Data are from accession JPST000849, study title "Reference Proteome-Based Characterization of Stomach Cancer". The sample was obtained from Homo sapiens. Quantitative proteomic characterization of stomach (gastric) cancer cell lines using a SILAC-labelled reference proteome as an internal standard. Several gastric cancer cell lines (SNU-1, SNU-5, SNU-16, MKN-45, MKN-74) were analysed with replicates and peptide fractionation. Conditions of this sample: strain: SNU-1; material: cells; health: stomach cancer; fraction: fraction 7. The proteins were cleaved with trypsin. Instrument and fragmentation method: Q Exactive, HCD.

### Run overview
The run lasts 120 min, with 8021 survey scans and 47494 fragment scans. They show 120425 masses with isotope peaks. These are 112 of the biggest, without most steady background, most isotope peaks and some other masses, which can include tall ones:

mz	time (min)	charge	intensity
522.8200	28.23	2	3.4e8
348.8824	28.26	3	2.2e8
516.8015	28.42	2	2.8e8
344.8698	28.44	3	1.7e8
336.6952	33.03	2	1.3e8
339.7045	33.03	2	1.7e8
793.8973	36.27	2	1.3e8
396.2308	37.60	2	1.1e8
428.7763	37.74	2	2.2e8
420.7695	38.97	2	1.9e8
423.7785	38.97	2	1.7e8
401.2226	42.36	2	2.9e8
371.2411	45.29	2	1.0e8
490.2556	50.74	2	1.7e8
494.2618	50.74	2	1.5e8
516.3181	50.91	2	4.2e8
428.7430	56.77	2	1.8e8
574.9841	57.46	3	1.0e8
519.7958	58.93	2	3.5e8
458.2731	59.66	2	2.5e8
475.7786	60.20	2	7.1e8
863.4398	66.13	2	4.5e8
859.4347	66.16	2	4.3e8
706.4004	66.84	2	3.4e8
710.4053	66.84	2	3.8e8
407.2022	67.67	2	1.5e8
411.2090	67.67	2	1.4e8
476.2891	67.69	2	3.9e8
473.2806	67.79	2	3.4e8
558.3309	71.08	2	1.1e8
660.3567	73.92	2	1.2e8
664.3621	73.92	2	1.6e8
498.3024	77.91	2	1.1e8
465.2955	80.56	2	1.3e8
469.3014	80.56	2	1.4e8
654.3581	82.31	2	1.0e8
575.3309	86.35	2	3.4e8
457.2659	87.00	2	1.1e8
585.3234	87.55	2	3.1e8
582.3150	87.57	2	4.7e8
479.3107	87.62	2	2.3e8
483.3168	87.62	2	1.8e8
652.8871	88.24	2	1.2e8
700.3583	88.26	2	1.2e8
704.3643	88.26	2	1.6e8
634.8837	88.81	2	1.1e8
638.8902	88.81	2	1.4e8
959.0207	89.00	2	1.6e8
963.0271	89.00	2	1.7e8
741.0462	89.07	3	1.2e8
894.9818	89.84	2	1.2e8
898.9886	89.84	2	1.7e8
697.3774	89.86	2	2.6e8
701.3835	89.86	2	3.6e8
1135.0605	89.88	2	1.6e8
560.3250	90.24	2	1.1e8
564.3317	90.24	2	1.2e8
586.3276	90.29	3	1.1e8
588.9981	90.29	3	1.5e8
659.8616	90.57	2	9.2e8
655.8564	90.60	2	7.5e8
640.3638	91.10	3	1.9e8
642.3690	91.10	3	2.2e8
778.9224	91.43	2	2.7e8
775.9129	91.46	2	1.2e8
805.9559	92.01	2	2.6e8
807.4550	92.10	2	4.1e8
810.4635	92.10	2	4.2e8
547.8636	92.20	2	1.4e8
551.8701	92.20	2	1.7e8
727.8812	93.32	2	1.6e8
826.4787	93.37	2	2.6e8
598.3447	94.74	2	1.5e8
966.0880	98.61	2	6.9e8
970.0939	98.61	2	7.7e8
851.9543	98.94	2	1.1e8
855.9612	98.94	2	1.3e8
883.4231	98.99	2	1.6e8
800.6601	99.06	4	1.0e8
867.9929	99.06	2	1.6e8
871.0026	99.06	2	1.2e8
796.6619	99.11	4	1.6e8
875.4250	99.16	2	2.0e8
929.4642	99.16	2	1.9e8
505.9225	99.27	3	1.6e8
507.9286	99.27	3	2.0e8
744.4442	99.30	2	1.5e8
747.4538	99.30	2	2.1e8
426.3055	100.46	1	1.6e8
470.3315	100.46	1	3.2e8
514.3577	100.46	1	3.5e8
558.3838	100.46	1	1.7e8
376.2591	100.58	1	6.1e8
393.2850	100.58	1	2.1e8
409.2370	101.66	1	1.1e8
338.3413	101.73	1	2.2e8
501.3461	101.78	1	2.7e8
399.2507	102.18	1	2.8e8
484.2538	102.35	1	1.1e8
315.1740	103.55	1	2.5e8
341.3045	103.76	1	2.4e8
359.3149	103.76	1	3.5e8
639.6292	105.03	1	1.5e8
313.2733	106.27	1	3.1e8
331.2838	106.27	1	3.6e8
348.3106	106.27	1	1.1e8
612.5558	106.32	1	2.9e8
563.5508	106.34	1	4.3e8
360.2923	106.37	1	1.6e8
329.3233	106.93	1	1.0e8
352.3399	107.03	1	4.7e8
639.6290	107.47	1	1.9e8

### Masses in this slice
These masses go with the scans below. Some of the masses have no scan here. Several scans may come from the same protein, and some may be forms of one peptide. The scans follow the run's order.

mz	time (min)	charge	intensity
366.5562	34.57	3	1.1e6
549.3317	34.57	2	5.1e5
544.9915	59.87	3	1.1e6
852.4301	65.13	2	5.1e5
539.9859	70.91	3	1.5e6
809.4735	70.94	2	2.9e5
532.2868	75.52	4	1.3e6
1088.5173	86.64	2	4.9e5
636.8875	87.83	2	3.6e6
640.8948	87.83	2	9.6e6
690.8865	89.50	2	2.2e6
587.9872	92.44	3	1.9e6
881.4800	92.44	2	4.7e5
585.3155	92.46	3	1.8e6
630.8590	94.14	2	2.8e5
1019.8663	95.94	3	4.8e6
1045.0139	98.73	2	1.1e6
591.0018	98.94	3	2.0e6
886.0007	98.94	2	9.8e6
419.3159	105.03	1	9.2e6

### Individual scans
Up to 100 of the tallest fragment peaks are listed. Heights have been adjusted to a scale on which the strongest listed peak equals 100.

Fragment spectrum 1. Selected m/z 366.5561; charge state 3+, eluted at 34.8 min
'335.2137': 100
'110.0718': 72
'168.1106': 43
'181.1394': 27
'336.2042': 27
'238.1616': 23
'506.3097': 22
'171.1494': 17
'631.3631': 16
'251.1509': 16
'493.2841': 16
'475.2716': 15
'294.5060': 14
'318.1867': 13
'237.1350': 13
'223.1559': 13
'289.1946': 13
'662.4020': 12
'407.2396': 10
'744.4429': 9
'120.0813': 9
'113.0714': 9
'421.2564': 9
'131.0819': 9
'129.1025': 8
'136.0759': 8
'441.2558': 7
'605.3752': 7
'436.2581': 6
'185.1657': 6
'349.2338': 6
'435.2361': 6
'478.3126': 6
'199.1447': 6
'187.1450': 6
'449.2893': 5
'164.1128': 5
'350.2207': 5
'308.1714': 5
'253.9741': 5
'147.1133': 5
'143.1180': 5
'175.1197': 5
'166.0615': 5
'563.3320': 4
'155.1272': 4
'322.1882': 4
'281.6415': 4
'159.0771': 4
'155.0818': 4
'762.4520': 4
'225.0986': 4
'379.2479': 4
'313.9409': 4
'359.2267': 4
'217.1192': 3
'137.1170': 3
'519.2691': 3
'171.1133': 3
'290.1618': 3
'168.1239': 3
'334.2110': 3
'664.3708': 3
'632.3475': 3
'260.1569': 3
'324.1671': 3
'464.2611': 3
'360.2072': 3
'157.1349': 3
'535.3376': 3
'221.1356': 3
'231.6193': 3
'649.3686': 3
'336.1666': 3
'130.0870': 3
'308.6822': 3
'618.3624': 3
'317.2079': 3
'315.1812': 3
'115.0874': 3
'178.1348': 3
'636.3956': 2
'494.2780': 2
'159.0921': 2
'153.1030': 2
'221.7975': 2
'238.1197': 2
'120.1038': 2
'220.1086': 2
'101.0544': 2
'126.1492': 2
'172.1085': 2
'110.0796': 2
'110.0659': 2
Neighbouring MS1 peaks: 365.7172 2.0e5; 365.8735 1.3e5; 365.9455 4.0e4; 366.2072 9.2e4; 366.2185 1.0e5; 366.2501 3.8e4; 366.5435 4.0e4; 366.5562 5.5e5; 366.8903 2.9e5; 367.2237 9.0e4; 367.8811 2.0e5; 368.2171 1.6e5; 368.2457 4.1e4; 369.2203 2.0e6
Annotated peaks:
181.1394 y1 +R(+6)
238.1616 y2 +G
335.2137 y3 +P
168.1106 y3 2+
436.2581 y4 +T
493.2841 y5 +G
649.3686 y7 +GV
762.4520 y8 +L
199.1447 b2 +VV
336.2042 b3 +H
449.2893 b4 +L
506.3097 b5 +G
605.3752 b6 +V
662.4020 b7 +G
164.1128 y1-NH3
221.1356 y2-NH3
475.2716 y5-H2O
631.3631 y7-H2O
632.3475 y7-NH3
744.4429 y8-H2O
441.2558 y9-H2O 2+
171.1494 a2
478.3126 a5
131.0819 internal-GT-CO
143.1180 internal-LG-CO
155.0818 internal-PG
159.0771 internal-GT
171.1133 internal-LG
223.1559 internal-HL-CO
237.1350 internal-VH
251.1509 internal-HL
308.1714 internal-HLG
350.2207 internal-VHL
407.2396 internal-VHLG
110.0718 imm. H
Best hit: VVHLGVGTPGR(+6), 99%
Protein: Protein CMSS1 (CMSS1, Q9BQ75)

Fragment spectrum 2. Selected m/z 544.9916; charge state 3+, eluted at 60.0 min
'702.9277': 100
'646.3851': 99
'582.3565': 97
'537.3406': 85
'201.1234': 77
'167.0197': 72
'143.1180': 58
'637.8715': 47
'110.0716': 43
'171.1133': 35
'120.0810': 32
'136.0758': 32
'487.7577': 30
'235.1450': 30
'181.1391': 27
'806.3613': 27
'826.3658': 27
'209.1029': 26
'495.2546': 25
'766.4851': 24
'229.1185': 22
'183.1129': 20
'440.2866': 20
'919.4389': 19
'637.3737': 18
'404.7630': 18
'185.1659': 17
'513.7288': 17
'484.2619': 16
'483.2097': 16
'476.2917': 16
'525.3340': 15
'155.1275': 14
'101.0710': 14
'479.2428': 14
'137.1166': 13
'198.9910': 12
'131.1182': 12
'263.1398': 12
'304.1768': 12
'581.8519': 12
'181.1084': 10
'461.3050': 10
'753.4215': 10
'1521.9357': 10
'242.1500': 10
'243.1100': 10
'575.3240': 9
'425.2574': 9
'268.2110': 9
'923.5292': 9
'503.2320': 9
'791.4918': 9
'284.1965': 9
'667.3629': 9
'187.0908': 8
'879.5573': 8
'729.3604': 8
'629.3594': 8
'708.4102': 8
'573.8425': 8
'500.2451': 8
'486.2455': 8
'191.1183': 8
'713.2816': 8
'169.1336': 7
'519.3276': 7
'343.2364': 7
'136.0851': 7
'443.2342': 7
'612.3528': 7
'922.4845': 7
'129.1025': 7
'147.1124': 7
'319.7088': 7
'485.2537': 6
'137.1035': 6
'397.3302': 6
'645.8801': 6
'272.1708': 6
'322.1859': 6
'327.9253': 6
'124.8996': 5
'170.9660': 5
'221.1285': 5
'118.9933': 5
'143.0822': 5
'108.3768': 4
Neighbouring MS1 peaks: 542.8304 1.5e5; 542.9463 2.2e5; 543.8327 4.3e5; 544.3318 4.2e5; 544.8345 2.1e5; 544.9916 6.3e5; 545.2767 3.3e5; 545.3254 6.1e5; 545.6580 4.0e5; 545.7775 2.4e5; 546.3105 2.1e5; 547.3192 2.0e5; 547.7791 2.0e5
Annotated peaks:
181.1391 y1 +R(+6)
476.2917 y4 +PPT
319.7088 y5 2+ +R(+6)
404.7630 y7 2+ +GI
461.3050 y8 2+ +L
525.3340 y9 2+ +Q
582.3565 y10 2+ +N
646.3851 y11 2+ +Q
702.9277 y12 2+ +L
229.1185 b2 +EV
791.4918 y7-NH3
573.8425 y10-NH3 2+
637.3737 y11-H2O 2+
637.8715 y11-NH3 2+
201.1234 a2
284.1965 internal-LGI
101.0710 imm. Q
Best hit: EVLQNQLGIR(+6)PPTR(+6), 99%
Protein: E3 ubiquitin-protein ligase HUWE1 (HUWE1, Q7Z6Z7)

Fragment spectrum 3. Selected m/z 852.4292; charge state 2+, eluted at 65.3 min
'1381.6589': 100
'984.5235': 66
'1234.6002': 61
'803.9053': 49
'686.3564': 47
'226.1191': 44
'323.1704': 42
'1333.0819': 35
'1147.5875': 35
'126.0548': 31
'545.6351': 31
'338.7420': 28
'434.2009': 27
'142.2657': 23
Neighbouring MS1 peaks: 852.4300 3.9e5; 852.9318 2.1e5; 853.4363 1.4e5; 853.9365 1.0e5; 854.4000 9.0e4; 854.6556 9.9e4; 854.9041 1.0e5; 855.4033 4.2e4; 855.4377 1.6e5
Annotated peaks:
686.3564 y7
984.5235 y10 +GLQ
1147.5875 y11 +Y
1234.6002 y12 +S
1381.6589 y13 +F
803.9053 y15 2+ +PQ
323.1704 b3 +PPQ
226.1191 internal-PQ
Best hit: PPQFSYGLQTQAGGPR, 90%
Protein: Steroid receptor RNA activator 1 (SRA1, Q9HD15)

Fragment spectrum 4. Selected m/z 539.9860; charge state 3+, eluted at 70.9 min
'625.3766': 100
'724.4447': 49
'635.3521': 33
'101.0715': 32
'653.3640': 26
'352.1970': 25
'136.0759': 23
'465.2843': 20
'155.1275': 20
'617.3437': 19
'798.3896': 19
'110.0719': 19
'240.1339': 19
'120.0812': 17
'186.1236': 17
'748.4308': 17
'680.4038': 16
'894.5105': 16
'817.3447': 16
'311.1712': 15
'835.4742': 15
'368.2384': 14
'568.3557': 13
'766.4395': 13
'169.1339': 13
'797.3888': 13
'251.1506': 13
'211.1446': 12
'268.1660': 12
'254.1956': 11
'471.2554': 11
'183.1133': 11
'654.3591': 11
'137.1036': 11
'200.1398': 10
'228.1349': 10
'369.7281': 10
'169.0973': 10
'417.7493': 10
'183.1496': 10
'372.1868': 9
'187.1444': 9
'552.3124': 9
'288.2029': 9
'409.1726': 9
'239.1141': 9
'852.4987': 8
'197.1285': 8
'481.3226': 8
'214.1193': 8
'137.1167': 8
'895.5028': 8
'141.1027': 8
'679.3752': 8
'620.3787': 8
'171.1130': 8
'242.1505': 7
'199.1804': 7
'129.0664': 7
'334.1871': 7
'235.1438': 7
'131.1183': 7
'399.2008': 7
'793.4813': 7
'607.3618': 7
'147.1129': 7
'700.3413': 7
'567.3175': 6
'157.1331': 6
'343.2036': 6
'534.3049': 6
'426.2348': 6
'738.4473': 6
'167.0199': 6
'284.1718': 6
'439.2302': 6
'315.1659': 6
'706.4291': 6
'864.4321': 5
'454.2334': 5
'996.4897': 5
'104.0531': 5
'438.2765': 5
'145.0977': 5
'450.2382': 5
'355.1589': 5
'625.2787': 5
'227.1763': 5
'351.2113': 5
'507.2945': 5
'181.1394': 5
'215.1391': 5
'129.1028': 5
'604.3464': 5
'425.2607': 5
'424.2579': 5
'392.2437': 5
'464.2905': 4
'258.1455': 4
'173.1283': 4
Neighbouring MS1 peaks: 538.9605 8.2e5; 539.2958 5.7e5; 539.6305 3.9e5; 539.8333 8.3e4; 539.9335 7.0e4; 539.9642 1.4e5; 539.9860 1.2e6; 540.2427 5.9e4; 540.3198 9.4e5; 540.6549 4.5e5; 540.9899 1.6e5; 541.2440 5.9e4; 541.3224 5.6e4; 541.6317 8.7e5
Annotated peaks:
155.1275 y1 +K(+8)
254.1956 y2 +V
368.2384 y3 +N
481.3226 y4 +L
568.3557 y5 +S
625.3766 y6 +G
724.4447 y7 +V
852.4987 y8 +Q
215.1391 b2 +IT
352.1970 b3 +H
465.2843 b4 +L
552.3124 b5 +S
653.3640 b6 +T
766.4395 b7 +L
894.5105 b8 +Q
137.1167 y1-H2O
351.2113 y3-NH3
464.2905 y4-NH3
607.3618 y6-H2O
706.4291 y7-H2O
835.4742 y8-NH3
417.7493 y8-H2O 2+
197.1285 b2-H2O
334.1871 b3-H2O
635.3521 b6-H2O
748.4308 b7-H2O
617.3437 b12-NH3 2+
187.1444 a2
738.4473 a7
534.3049 prec-NH3 3+
186.1236 internal-NV-CO
200.1398 internal-QV-CO
214.1193 internal-NV
228.1349 internal-QV
239.1141 internal-TH
240.1339 internal-GSL-H2O
242.1505 internal-LQ
251.1506 internal-HL
258.1455 internal-GSL
315.1659 internal-SLN
372.1868 internal-QVGS
439.2302 internal-THLS
101.0715 imm. Q
110.0719 imm. H
Best hit: ITHLSTLQVGSLNVK(+8), 99%
Protein: Hydroxyacylglutathione hydrolase, mitochondrial (HAGH, Q16775)

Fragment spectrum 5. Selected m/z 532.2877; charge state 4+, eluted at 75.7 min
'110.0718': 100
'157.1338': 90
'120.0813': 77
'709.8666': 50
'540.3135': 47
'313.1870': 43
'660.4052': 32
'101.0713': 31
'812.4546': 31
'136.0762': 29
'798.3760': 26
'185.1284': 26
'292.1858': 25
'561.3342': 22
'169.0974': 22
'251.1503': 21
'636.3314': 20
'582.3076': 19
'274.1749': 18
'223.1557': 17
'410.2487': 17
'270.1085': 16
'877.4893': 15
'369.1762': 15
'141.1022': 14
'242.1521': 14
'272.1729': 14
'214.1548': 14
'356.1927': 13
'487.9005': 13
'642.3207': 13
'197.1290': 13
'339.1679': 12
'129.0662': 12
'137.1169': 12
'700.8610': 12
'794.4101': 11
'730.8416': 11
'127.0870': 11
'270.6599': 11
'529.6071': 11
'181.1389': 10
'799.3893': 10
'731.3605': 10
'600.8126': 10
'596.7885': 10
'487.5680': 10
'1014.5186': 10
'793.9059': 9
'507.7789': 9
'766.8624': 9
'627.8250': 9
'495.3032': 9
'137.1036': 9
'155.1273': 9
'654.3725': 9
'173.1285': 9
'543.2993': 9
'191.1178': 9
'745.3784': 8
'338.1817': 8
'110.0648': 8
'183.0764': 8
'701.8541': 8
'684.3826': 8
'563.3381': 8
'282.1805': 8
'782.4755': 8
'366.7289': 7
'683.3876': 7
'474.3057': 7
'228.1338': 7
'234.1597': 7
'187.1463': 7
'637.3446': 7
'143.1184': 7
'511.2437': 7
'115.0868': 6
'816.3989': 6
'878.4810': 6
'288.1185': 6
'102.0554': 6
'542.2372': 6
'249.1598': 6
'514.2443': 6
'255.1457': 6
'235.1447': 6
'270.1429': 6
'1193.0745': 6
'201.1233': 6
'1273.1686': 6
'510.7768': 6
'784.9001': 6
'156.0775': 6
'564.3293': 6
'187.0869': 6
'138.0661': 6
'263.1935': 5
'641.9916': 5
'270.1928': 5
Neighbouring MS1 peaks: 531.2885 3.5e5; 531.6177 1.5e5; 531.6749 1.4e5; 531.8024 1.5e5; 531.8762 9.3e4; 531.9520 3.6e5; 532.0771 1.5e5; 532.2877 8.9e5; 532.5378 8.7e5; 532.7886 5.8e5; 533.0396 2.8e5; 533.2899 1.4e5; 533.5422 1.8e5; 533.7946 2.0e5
Annotated peaks:
155.1273 y1 +K(+8)
292.1858 y2 +H
563.3381 y5 +ASI
877.4893 y8 +SNL
507.7789 y9 2+ +H
543.2993 y10 2+ +A
600.8126 y11 2+ +D
636.3314 y12 2+ +A
709.8666 y13 2+ +F
745.3784 y14 2+ +A
793.9059 y15 2+ +P
529.6071 y15 3+
185.1284 b2 +AI
313.1870 b3 +Q
540.3135 b5 +IN
137.1169 y1-H2O
274.1749 y2-H2O
627.8250 y12-NH3 2+
700.8610 y13-H2O 2+
784.9001 y15-H2O 2+
157.1338 a2
141.1022 internal-PA-CO
169.0974 internal-PA
173.1285 internal-SI-CO
201.1233 internal-SI
223.1557 internal-IH-CO
228.1338 internal-IN
251.1503 internal-IH
338.1817 internal-SIH
356.1927 internal-QIN
101.0713 imm. Q
110.0718 imm. H
120.0813 imm. F
794.4101 y15 2+ M+1
Best hit: AIQINPAFADAHSNLASIHK(+8), 99%
Protein: UDP-N-acetylglucosamine--peptide N-acetylglucosaminyltransferase 110 kDa subunit (OGT, O15294)

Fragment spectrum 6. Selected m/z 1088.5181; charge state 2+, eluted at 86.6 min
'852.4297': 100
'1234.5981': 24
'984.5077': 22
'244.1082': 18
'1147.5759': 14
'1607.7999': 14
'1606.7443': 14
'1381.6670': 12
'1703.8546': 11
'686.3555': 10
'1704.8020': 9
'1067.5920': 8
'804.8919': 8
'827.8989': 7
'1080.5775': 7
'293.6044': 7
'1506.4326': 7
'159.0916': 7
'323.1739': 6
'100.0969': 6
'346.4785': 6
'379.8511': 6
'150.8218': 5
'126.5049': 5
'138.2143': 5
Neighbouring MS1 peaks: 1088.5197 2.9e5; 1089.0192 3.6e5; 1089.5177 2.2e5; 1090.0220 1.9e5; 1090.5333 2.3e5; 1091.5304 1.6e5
Against scan 3, this peptide measures about 472.18 Da heavier. Recurring here: that scan's y7, y10, y11, y12 and y13.
Annotated peaks:
686.3555 y7
984.5077 y10 +GLQ
1147.5759 y11 +Y
1234.5981 y12 +S
1381.6670 y13 +F
1703.8546 y16 +PPQ
852.4297 y16 2+
244.1082 b2 +GW
159.0916 imm. W
Best hit: GWNDPPQFSYGLQTQAGGPR, 90%
Protein: Steroid receptor RNA activator 1 (SRA1, Q9HD15)

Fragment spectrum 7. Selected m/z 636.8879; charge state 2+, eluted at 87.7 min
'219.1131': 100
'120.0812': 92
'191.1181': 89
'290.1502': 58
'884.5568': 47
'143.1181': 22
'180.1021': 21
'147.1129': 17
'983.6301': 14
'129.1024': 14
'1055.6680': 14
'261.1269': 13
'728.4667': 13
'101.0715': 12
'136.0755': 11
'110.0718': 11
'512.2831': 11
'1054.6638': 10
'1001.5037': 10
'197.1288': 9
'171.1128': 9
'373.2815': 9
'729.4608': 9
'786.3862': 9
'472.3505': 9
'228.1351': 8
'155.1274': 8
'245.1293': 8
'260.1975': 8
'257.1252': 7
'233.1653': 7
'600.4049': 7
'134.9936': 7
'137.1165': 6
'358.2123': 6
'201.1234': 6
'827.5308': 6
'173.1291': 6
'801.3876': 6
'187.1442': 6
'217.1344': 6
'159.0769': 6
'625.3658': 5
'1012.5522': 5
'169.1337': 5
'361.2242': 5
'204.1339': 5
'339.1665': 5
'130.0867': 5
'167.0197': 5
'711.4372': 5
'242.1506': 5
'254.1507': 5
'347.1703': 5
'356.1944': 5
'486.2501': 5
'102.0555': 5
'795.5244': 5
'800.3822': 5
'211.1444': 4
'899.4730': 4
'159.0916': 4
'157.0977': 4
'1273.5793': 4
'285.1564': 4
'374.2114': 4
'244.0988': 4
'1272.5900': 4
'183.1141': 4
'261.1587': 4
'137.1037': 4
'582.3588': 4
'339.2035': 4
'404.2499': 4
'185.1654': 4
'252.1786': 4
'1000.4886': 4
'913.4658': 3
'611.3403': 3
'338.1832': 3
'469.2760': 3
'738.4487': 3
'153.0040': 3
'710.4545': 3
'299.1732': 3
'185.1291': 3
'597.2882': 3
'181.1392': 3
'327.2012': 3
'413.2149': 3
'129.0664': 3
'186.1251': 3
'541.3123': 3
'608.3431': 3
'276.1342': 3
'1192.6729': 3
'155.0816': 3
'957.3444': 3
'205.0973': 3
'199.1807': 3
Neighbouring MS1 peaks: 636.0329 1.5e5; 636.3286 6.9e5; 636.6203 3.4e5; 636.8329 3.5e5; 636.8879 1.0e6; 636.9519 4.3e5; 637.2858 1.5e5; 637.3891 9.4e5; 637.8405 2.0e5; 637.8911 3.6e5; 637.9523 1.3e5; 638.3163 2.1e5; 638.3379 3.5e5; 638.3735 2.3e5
Annotated peaks:
147.1129 y1 +K
260.1975 y2 +L
373.2815 y3 +L
472.3505 y4 +V
600.4049 y5 +Q
728.4667 y6 +Q
827.5308 y7 +V
884.5568 y8 +G
983.6301 y9 +V
1054.6638 y10 +A
219.1131 b2 +AF
290.1502 b3 +A
129.1024 y1-H2O
130.0867 y1-NH3
711.4372 y6-NH3
191.1181 a2
143.1181 internal-AV-CO
157.0977 internal-VG
171.1128 internal-AV
228.1351 internal-VQ
257.1252 internal-QQ
285.1564 internal-GVQ
327.2012 internal-AVGV
356.1944 internal-VQQ
413.2149 internal-GVQQ
469.2760 internal-QQVL
101.0715 imm. Q
120.0812 imm. F
1055.6680 y10 M+1
Best hit: AFAVGVQQVLLK, 99%
Protein: Importin-7 (IPO7, O95373)

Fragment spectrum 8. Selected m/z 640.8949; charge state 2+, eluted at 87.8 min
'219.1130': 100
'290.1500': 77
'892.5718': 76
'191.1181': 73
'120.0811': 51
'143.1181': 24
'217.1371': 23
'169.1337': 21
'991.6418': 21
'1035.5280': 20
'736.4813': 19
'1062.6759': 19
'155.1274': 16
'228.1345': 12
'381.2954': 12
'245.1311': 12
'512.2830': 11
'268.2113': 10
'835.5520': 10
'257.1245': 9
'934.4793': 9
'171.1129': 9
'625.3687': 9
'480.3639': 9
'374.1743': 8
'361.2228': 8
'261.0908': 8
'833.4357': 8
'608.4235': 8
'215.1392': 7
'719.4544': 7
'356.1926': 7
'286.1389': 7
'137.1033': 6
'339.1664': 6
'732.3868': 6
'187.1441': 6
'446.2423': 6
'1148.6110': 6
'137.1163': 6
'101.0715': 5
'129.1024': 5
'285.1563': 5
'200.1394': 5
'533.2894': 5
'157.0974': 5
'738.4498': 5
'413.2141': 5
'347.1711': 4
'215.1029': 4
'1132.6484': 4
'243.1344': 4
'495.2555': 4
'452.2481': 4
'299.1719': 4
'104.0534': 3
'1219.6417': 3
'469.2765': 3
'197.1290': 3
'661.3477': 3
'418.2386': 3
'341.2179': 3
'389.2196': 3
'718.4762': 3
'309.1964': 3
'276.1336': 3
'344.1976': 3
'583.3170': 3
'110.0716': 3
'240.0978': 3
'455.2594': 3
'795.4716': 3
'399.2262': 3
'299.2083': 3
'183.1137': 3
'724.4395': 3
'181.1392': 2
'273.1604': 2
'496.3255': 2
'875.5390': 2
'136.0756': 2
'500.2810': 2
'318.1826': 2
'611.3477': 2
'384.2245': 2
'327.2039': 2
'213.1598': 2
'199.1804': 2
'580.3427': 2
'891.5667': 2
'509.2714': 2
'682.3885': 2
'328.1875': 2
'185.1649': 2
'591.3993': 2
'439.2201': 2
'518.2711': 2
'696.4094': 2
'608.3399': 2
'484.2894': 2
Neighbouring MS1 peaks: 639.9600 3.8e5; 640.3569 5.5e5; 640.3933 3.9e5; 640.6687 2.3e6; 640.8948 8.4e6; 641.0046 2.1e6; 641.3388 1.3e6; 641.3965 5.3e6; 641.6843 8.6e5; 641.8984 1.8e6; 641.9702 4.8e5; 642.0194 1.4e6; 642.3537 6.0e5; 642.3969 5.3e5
Compared with scan 7, the neutral mass is about 8.01 Da heavier. Shared peaks include that scan's b2 and b3. Shifted by that mass: that scan's y1 to 155.1274, y2 to 268.2113, y3 to 381.2954, y4 to 480.3639, y5 to 608.4235.
Annotated peaks:
155.1274 y1 +K(+8)
268.2113 y2 +L
381.2954 y3 +L
480.3639 y4 +V
608.4235 y5 +Q
736.4813 y6 +Q
835.5520 y7 +V
892.5718 y8 +G
991.6418 y9 +V
496.3255 y9 2+
1062.6759 y10 +A
219.1130 b2 +AF
290.1500 b3 +A
389.2196 b4 +V
446.2423 b5 +G
137.1163 y1-H2O
591.3993 y5-NH3
719.4544 y6-NH3
875.5390 y8-NH3
191.1181 a2
361.2228 a4
129.1024 internal-VG-CO
143.1181 internal-AV-CO
157.0974 internal-VG
171.1129 internal-AV
185.1649 internal-VL-CO
200.1394 internal-VQ-CO
213.1598 internal-VL
228.1345 internal-VQ
257.1245 internal-QQ
285.1563 internal-GVQ
318.1826 internal-FAV
327.2039 internal-AVGV
341.2179 internal-QVL
356.1926 internal-VQQ
384.2245 internal-VGVQ
413.2141 internal-GVQQ
455.2594 internal-VQQV
469.2765 internal-QQVL
101.0715 imm. Q
120.0811 imm. F
Best hit: AFAVGVQQVLLK(+8), 99%
Protein: Importin-7 (IPO7, O95373)

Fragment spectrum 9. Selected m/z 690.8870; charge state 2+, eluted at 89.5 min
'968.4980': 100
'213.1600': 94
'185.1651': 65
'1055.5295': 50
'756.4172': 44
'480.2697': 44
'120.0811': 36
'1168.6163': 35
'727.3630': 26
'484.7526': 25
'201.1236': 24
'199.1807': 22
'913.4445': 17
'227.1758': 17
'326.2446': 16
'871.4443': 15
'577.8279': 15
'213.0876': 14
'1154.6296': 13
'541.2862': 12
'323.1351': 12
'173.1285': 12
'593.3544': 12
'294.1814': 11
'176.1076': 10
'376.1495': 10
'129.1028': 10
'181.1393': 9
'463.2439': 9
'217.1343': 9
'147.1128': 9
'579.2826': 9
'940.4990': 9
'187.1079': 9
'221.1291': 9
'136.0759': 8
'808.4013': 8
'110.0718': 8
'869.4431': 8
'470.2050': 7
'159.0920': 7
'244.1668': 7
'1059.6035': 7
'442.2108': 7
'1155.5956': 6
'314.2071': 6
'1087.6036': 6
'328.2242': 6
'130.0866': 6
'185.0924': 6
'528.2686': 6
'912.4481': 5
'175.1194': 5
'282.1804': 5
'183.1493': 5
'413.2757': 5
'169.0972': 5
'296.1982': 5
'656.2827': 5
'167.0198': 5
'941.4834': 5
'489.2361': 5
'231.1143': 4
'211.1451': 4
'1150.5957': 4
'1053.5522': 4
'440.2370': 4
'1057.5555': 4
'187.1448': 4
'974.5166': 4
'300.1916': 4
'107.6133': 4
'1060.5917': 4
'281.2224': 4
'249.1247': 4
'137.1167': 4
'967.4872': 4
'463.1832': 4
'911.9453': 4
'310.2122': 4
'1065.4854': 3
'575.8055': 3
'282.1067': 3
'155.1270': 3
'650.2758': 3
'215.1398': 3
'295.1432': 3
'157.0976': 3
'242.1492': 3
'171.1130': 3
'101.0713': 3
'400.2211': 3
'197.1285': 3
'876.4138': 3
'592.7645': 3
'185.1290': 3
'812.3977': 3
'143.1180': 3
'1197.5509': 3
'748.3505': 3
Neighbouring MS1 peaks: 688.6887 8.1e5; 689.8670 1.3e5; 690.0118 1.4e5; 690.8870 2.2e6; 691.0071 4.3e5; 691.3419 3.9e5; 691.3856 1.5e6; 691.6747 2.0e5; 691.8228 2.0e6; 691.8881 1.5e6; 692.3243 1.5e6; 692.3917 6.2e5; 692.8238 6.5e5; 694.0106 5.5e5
Annotated peaks:
181.1393 y1 +R(+6)
480.2697 y4 +PAM
593.3544 y5 +L
756.4172 y6 +Y
871.4443 y7 +D
968.4980 y8 +P
484.7526 y8 2+
1055.5295 y9 +S
528.2686 y9 2+
1168.6163 y10 +L
213.1600 b2 +VL
326.2446 b3 +L
413.2757 b4 +S
463.2439 y4-NH3
1150.5957 y10-H2O
575.8055 y10-H2O 2+
185.1651 a2
157.0976 internal-SP-CO
169.0972 internal-PA
173.1285 internal-LS-CO
183.1493 internal-LP-CO
185.0924 internal-SP
199.1807 internal-LL-CO
201.1236 internal-LS
211.1451 internal-LP
213.0876 internal-PD
227.1758 internal-LL
282.1804 internal-LPA
296.1982 internal-LLS-H2O
314.2071 internal-LLS
376.1495 internal-PDY
463.1832 internal-SPDY
489.2361 internal-PDYL
136.0759 imm. Y
Best hit: VLLSPDYLPAMR(+6), 99%
Protein: E3 ubiquitin-protein ligase HUWE1 (HUWE1, Q7Z6Z7)

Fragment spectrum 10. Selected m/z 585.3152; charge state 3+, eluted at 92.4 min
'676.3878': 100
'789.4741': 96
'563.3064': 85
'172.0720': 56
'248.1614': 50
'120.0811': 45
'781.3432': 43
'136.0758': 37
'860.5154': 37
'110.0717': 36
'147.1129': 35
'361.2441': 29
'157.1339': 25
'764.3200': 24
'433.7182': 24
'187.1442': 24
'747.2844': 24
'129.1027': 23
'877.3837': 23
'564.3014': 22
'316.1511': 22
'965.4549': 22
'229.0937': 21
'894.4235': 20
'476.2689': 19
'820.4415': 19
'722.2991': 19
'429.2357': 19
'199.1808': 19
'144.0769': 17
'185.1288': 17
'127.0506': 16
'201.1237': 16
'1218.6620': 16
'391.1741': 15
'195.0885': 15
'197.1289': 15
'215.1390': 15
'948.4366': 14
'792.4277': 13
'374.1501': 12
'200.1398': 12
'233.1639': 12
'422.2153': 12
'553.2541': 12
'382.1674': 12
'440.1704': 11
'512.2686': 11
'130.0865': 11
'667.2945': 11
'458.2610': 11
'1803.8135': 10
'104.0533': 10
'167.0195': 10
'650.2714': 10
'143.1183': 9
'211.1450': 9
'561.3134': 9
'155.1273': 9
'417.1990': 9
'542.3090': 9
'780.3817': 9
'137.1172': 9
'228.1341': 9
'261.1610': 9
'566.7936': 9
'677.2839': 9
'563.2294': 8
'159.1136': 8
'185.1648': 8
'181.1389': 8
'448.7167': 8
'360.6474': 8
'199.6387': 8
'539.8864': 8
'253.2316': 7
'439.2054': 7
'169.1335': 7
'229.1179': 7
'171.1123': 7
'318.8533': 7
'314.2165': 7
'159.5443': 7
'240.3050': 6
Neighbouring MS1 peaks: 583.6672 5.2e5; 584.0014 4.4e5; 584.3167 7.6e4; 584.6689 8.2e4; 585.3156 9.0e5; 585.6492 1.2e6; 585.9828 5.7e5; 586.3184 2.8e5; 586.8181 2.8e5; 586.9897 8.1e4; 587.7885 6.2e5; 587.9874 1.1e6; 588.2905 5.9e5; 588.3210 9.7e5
Annotated peaks:
147.1129 y1 +K
248.1614 y2 +T
361.2441 y3 +L
476.2689 y4 +D
563.3064 y5 +S
676.3878 y6 +L
789.4741 y7 +L
860.5154 y8 +A
1218.6620 y11 +MNI
820.4415 y16 2+
172.0720 b2 +NG
229.0937 b3 +G
667.2945 b7
781.3432 b8 +N
391.1741 b8 2+
894.4235 b9 +I
965.4549 b10 +A
129.1027 y1-H2O
130.0865 y1-NH3
458.2610 y4-H2O
382.1674 b5-NH3
650.2714 b7-NH3
764.3200 b8-NH3
877.3837 b9-NH3
439.2054 b9-NH3 2+
948.4366 b10-NH3
144.0769 a2
143.1183 internal-GL-CO
157.1339 internal-IA-CO
171.1123 internal-GL
185.1288 internal-IA
187.1442 internal-LT-CO
195.0885 internal-GH
197.1289 internal-LT-H2O
200.1398 internal-NI-CO
201.1237 internal-LS
215.1390 internal-LT
228.1341 internal-NI
229.1179 internal-DL
316.1511 internal-LSD
417.1990 internal-SDLT
429.2357 internal-LLSD
440.1704 internal-GHMN
104.0533 imm. M
110.0717 imm. H
Best hit: NGGLGHMNIALLSDLTK, 99%
Protein: Thioredoxin-dependent peroxide reductase, mitochondrial (PRDX3, P30048)

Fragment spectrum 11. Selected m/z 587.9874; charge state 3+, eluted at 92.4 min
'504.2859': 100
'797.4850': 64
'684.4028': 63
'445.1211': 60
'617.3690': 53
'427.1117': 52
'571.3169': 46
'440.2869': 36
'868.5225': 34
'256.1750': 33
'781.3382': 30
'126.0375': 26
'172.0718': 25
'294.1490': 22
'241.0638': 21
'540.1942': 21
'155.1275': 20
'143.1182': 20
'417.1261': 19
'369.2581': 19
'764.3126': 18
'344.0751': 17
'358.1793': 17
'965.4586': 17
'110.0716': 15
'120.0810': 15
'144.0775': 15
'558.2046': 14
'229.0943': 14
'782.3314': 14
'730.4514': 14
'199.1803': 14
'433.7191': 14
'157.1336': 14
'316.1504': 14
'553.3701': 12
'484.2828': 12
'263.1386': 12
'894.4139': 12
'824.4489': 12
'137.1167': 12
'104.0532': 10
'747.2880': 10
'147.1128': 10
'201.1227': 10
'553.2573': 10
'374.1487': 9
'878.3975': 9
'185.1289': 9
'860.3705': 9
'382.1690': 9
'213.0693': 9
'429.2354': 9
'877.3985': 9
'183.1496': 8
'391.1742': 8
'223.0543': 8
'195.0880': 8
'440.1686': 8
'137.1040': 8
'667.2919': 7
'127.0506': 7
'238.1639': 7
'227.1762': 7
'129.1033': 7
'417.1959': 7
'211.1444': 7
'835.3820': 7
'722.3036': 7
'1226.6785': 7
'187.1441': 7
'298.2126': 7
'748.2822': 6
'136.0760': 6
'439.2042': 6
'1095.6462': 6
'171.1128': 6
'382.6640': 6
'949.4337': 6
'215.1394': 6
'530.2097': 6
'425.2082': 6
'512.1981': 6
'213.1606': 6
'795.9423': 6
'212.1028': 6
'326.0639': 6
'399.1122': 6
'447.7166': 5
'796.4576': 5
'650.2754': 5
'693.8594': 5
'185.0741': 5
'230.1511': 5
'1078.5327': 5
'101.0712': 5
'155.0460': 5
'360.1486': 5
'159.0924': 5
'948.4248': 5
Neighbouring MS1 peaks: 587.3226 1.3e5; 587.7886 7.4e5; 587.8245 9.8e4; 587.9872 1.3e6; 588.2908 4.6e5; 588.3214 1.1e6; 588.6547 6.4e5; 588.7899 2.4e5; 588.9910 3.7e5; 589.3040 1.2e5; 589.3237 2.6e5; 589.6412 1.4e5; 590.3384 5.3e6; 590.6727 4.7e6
Compared with scan 10, the neutral mass is about 8.02 Da heavier. Recurring here: scan 10's b2, b3, b7, b8, b8 2+, b9 and b10. Moved by the same mass: scan 10's y1 to 155.1275, y2 to 256.1750, y3 to 369.2581, y4 to 484.2828, y5 to 571.3169.
Annotated peaks:
155.1275 y1 +K(+8)
256.1750 y2 +T
369.2581 y3 +L
484.2828 y4 +D
571.3169 y5 +S
684.4028 y6 +L
797.4850 y7 +L
868.5225 y8 +A
1095.6462 y10 +NI
1226.6785 y11 +M
795.9423 y15 2+
824.4489 y16 2+ +G
172.0718 b2 +NG
229.0943 b3 +G
667.2919 b7
781.3382 b8 +N
391.1742 b8 2+
894.4139 b9 +I
447.7166 b9 2+
965.4586 b10 +A
1078.5327 b11 +L
137.1167 y1-H2O
238.1639 y2-H2O
155.0460 b2-NH3
382.1690 b5-NH3
650.2754 b7-NH3
764.3126 b8-NH3
382.6640 b8-NH3 2+
877.3985 b9-NH3
439.2042 b9-NH3 2+
948.4248 b10-NH3
144.0775 a2
298.2126 internal-IAL
316.1504 internal-LSD
417.1959 internal-SDLT
429.2354 internal-LLSD
440.1686 internal-GHMN
104.0532 imm. M
110.0716 imm. H
878.3975 b9-NH3 M+1
Best hit: NGGLGHMNIALLSDLTK(+8), 99%
Protein: Thioredoxin-dependent peroxide reductase, mitochondrial (PRDX3, P30048)

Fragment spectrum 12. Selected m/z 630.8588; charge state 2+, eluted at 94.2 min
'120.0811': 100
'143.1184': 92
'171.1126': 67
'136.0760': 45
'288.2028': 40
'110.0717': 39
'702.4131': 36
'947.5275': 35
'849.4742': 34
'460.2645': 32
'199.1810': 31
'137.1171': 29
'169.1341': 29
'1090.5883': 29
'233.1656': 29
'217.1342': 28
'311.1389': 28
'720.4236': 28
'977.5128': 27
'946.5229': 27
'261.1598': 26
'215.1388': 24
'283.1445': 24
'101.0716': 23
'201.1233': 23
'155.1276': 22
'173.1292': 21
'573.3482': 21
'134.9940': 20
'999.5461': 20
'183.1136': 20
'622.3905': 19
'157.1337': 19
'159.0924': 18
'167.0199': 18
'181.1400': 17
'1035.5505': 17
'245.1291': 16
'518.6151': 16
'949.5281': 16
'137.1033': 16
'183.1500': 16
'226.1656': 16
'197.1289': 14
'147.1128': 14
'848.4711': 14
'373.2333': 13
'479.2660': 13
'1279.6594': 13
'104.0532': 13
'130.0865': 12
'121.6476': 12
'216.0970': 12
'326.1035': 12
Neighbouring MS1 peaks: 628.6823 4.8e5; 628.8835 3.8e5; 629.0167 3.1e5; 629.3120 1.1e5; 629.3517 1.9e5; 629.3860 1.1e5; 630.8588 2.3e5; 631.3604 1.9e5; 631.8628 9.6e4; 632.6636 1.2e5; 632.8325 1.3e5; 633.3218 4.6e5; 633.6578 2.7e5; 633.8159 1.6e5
Annotated peaks:
155.1276 y1 +K(+8)
226.1656 y2 +A
373.2333 y3 +F
460.2645 y4 +S
573.3482 y5 +L
720.4236 y6 +F
848.4711 y7 +Q
977.5128 y8 +E
1090.5883 y9 +L
171.1126 b2 +AV
1035.5505 b9
137.1171 y1-H2O
702.4131 y6-H2O
143.1184 a2
101.0716 imm. Q
120.0811 imm. F
Best hit: AVLEQFLSFAK(+8), 99%
Protein: Neurobeachin (NBEA, Q8NFP9)

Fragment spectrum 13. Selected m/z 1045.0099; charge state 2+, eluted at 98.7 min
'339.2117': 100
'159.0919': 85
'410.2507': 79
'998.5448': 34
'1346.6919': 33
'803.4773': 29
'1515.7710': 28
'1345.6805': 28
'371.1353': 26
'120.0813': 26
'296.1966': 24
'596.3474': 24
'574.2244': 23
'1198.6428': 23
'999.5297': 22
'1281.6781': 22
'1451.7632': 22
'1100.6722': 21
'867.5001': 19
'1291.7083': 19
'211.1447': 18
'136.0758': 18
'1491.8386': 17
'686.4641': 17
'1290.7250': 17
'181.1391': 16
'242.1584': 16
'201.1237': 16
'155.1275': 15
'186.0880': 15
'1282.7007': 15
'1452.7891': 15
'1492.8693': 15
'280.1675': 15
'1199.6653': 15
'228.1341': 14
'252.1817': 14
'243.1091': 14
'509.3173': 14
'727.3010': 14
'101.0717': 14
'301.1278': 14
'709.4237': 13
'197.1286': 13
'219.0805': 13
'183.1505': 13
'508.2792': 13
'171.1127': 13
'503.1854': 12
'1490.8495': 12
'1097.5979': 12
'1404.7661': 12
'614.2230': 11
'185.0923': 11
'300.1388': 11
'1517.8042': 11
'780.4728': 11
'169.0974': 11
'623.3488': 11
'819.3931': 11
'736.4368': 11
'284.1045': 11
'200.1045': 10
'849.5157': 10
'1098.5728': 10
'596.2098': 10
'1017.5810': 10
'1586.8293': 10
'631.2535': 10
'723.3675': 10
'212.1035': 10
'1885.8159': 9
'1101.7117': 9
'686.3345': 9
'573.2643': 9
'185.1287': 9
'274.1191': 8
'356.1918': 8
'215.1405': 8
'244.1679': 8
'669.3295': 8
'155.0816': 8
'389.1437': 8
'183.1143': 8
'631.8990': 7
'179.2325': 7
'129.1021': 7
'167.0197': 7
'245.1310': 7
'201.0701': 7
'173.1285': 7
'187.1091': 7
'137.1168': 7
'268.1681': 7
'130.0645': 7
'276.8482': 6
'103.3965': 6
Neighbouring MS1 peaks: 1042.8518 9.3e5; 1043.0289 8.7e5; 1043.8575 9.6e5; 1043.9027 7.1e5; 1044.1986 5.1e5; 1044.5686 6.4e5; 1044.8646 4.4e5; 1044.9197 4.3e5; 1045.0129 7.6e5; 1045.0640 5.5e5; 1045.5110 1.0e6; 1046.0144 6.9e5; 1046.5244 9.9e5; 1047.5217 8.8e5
Annotated peaks:
155.1275 y1 +K(+8)
242.1584 y2 +S
339.2117 y3 +P
410.2507 y4 +A
509.3173 y5 +V
596.3474 y6 +S
709.4237 y7 +L
780.4728 y8 +A
867.5001 y9 +S
998.5448 y10 +M
1097.5979 y11 +V
1198.6428 y12 +T
1345.6805 y13 +M(ox)
1515.7710 y15 +GI
1586.8293 y16 +A
389.1437 b3 +DSW
503.1854 b4 +N
574.2244 b5 +A
631.2535 b6 +G
137.1168 y1-H2O
371.1353 b3-H2O
614.2230 b6-NH3
727.3010 b7-NH3
243.1091 internal-NAG
356.1918 internal-NAGI
159.0919 imm. W
1346.6919 y13 M+1
Best hit: DSWNAGIM(ox)TVMSALSVAPSK(+8), 99%
Protein: MICOS complex subunit MIC13 (MICOS13, Q5XKP0)

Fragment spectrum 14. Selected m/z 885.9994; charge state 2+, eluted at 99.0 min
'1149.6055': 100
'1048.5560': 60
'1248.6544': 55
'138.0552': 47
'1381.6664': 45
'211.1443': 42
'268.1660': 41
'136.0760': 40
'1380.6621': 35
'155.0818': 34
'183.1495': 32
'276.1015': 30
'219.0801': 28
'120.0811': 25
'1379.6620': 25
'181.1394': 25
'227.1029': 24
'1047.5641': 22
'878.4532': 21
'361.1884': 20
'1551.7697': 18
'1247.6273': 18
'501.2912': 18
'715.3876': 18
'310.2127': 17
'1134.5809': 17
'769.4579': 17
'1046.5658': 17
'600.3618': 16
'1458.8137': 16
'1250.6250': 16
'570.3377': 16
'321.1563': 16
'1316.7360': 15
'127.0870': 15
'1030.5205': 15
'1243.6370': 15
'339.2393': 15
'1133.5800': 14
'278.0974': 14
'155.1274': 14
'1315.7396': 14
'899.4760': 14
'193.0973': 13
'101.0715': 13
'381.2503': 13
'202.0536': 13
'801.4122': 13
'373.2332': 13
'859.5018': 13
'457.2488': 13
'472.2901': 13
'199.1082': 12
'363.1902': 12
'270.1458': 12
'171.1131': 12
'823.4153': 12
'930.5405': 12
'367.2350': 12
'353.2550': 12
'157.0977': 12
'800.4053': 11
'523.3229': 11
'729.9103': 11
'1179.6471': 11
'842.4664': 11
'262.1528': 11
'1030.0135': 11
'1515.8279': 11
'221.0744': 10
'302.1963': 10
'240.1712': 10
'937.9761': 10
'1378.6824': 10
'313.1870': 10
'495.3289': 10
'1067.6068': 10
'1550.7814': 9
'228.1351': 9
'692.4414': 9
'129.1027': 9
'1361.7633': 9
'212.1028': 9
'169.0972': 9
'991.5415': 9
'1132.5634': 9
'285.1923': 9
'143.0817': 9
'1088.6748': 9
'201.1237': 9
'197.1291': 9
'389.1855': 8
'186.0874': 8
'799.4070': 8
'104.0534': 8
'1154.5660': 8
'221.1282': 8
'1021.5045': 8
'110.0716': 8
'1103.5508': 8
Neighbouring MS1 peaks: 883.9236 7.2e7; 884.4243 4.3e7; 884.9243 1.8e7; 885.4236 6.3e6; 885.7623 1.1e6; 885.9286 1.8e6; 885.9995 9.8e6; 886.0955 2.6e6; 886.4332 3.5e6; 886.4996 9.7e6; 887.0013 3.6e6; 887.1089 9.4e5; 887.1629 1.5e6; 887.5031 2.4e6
Annotated peaks:
155.1274 y1 +K(+8)
302.1963 y2 +F
373.2332 y3 +A
501.2912 y4 +Q
600.3618 y5 +V
715.3876 y6 +D
878.4532 y7 +Y
991.5415 y8 +L
1048.5560 y9 +G
1149.6055 y10 +T
1361.7633 y12 +LV
1458.8137 y13 +P
729.9103 y13 2+
1515.8279 y14 +G
143.0817 b2 +AA
313.1870 b4 +LG
523.3229 b6 +PL
285.1923 a4
495.3289 a6
268.1660 internal-LGP
310.2127 internal-PLV
367.2350 internal-GPLV
381.2503 internal-LGPL
101.0715 imm. Q
120.0811 imm. F
136.0760 imm. Y
Best hit: AALGPLVTGLYDVQAFK(+8), 99%
Protein: Uridine 5'-monophosphate synthase (UMPS, P11172)

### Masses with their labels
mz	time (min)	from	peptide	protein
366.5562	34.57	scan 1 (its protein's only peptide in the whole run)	VVHLGVGTPGR(+6)	CMSS1 (rests on one peptide)
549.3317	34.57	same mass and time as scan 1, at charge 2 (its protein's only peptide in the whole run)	VVHLGVGTPGR(+6)	CMSS1 (rests on one peptide)
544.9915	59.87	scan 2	EVLQNQLGIR(+6)PPTR(+6)	HUWE1
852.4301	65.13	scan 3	PPQFSYGLQTQAGGPR	SRA1
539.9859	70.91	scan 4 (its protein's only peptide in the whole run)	ITHLSTLQVGSLNVK(+8)	HAGH (rests on one peptide)
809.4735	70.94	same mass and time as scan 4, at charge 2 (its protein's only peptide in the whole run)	ITHLSTLQVGSLNVK(+8)	HAGH (rests on one peptide)
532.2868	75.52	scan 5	AIQINPAFADAHSNLASIHK(+8)	OGT
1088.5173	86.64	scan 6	GWNDPPQFSYGLQTQAGGPR	SRA1
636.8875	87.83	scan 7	AFAVGVQQVLLK	IPO7
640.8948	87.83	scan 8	AFAVGVQQVLLK(+8)	IPO7
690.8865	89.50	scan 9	VLLSPDYLPAMR(+6)	HUWE1
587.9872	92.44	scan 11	NGGLGHMNIALLSDLTK(+8)	PRDX3
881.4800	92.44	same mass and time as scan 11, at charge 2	NGGLGHMNIALLSDLTK(+8)	PRDX3
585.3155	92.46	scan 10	NGGLGHMNIALLSDLTK	PRDX3
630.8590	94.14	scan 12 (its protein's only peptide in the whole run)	AVLEQFLSFAK(+8)	NBEA (rests on one peptide)
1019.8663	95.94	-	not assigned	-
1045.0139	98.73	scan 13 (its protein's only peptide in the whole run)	DSWNAGIM(ox)TVMSALSVAPSK(+8)	MICOS13 (rests on one peptide)
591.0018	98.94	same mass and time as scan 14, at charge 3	AALGPLVTGLYDVQAFK(+8)	UMPS
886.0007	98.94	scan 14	AALGPLVTGLYDVQAFK(+8)	UMPS
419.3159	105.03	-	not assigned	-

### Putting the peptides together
- Scans 2 and 9: 2 peptides of E3 ubiquitin-protein ligase HUWE1 (HUWE1, Q7Z6Z7). These scans cover residues 633-644 and 2983-2996 of its 4374 residues.
- Scans 3 and 6: 2 peptides of Steroid receptor RNA activator 1 (SRA1, Q9HD15). These scans cover residues 14-33 of its 224 residues.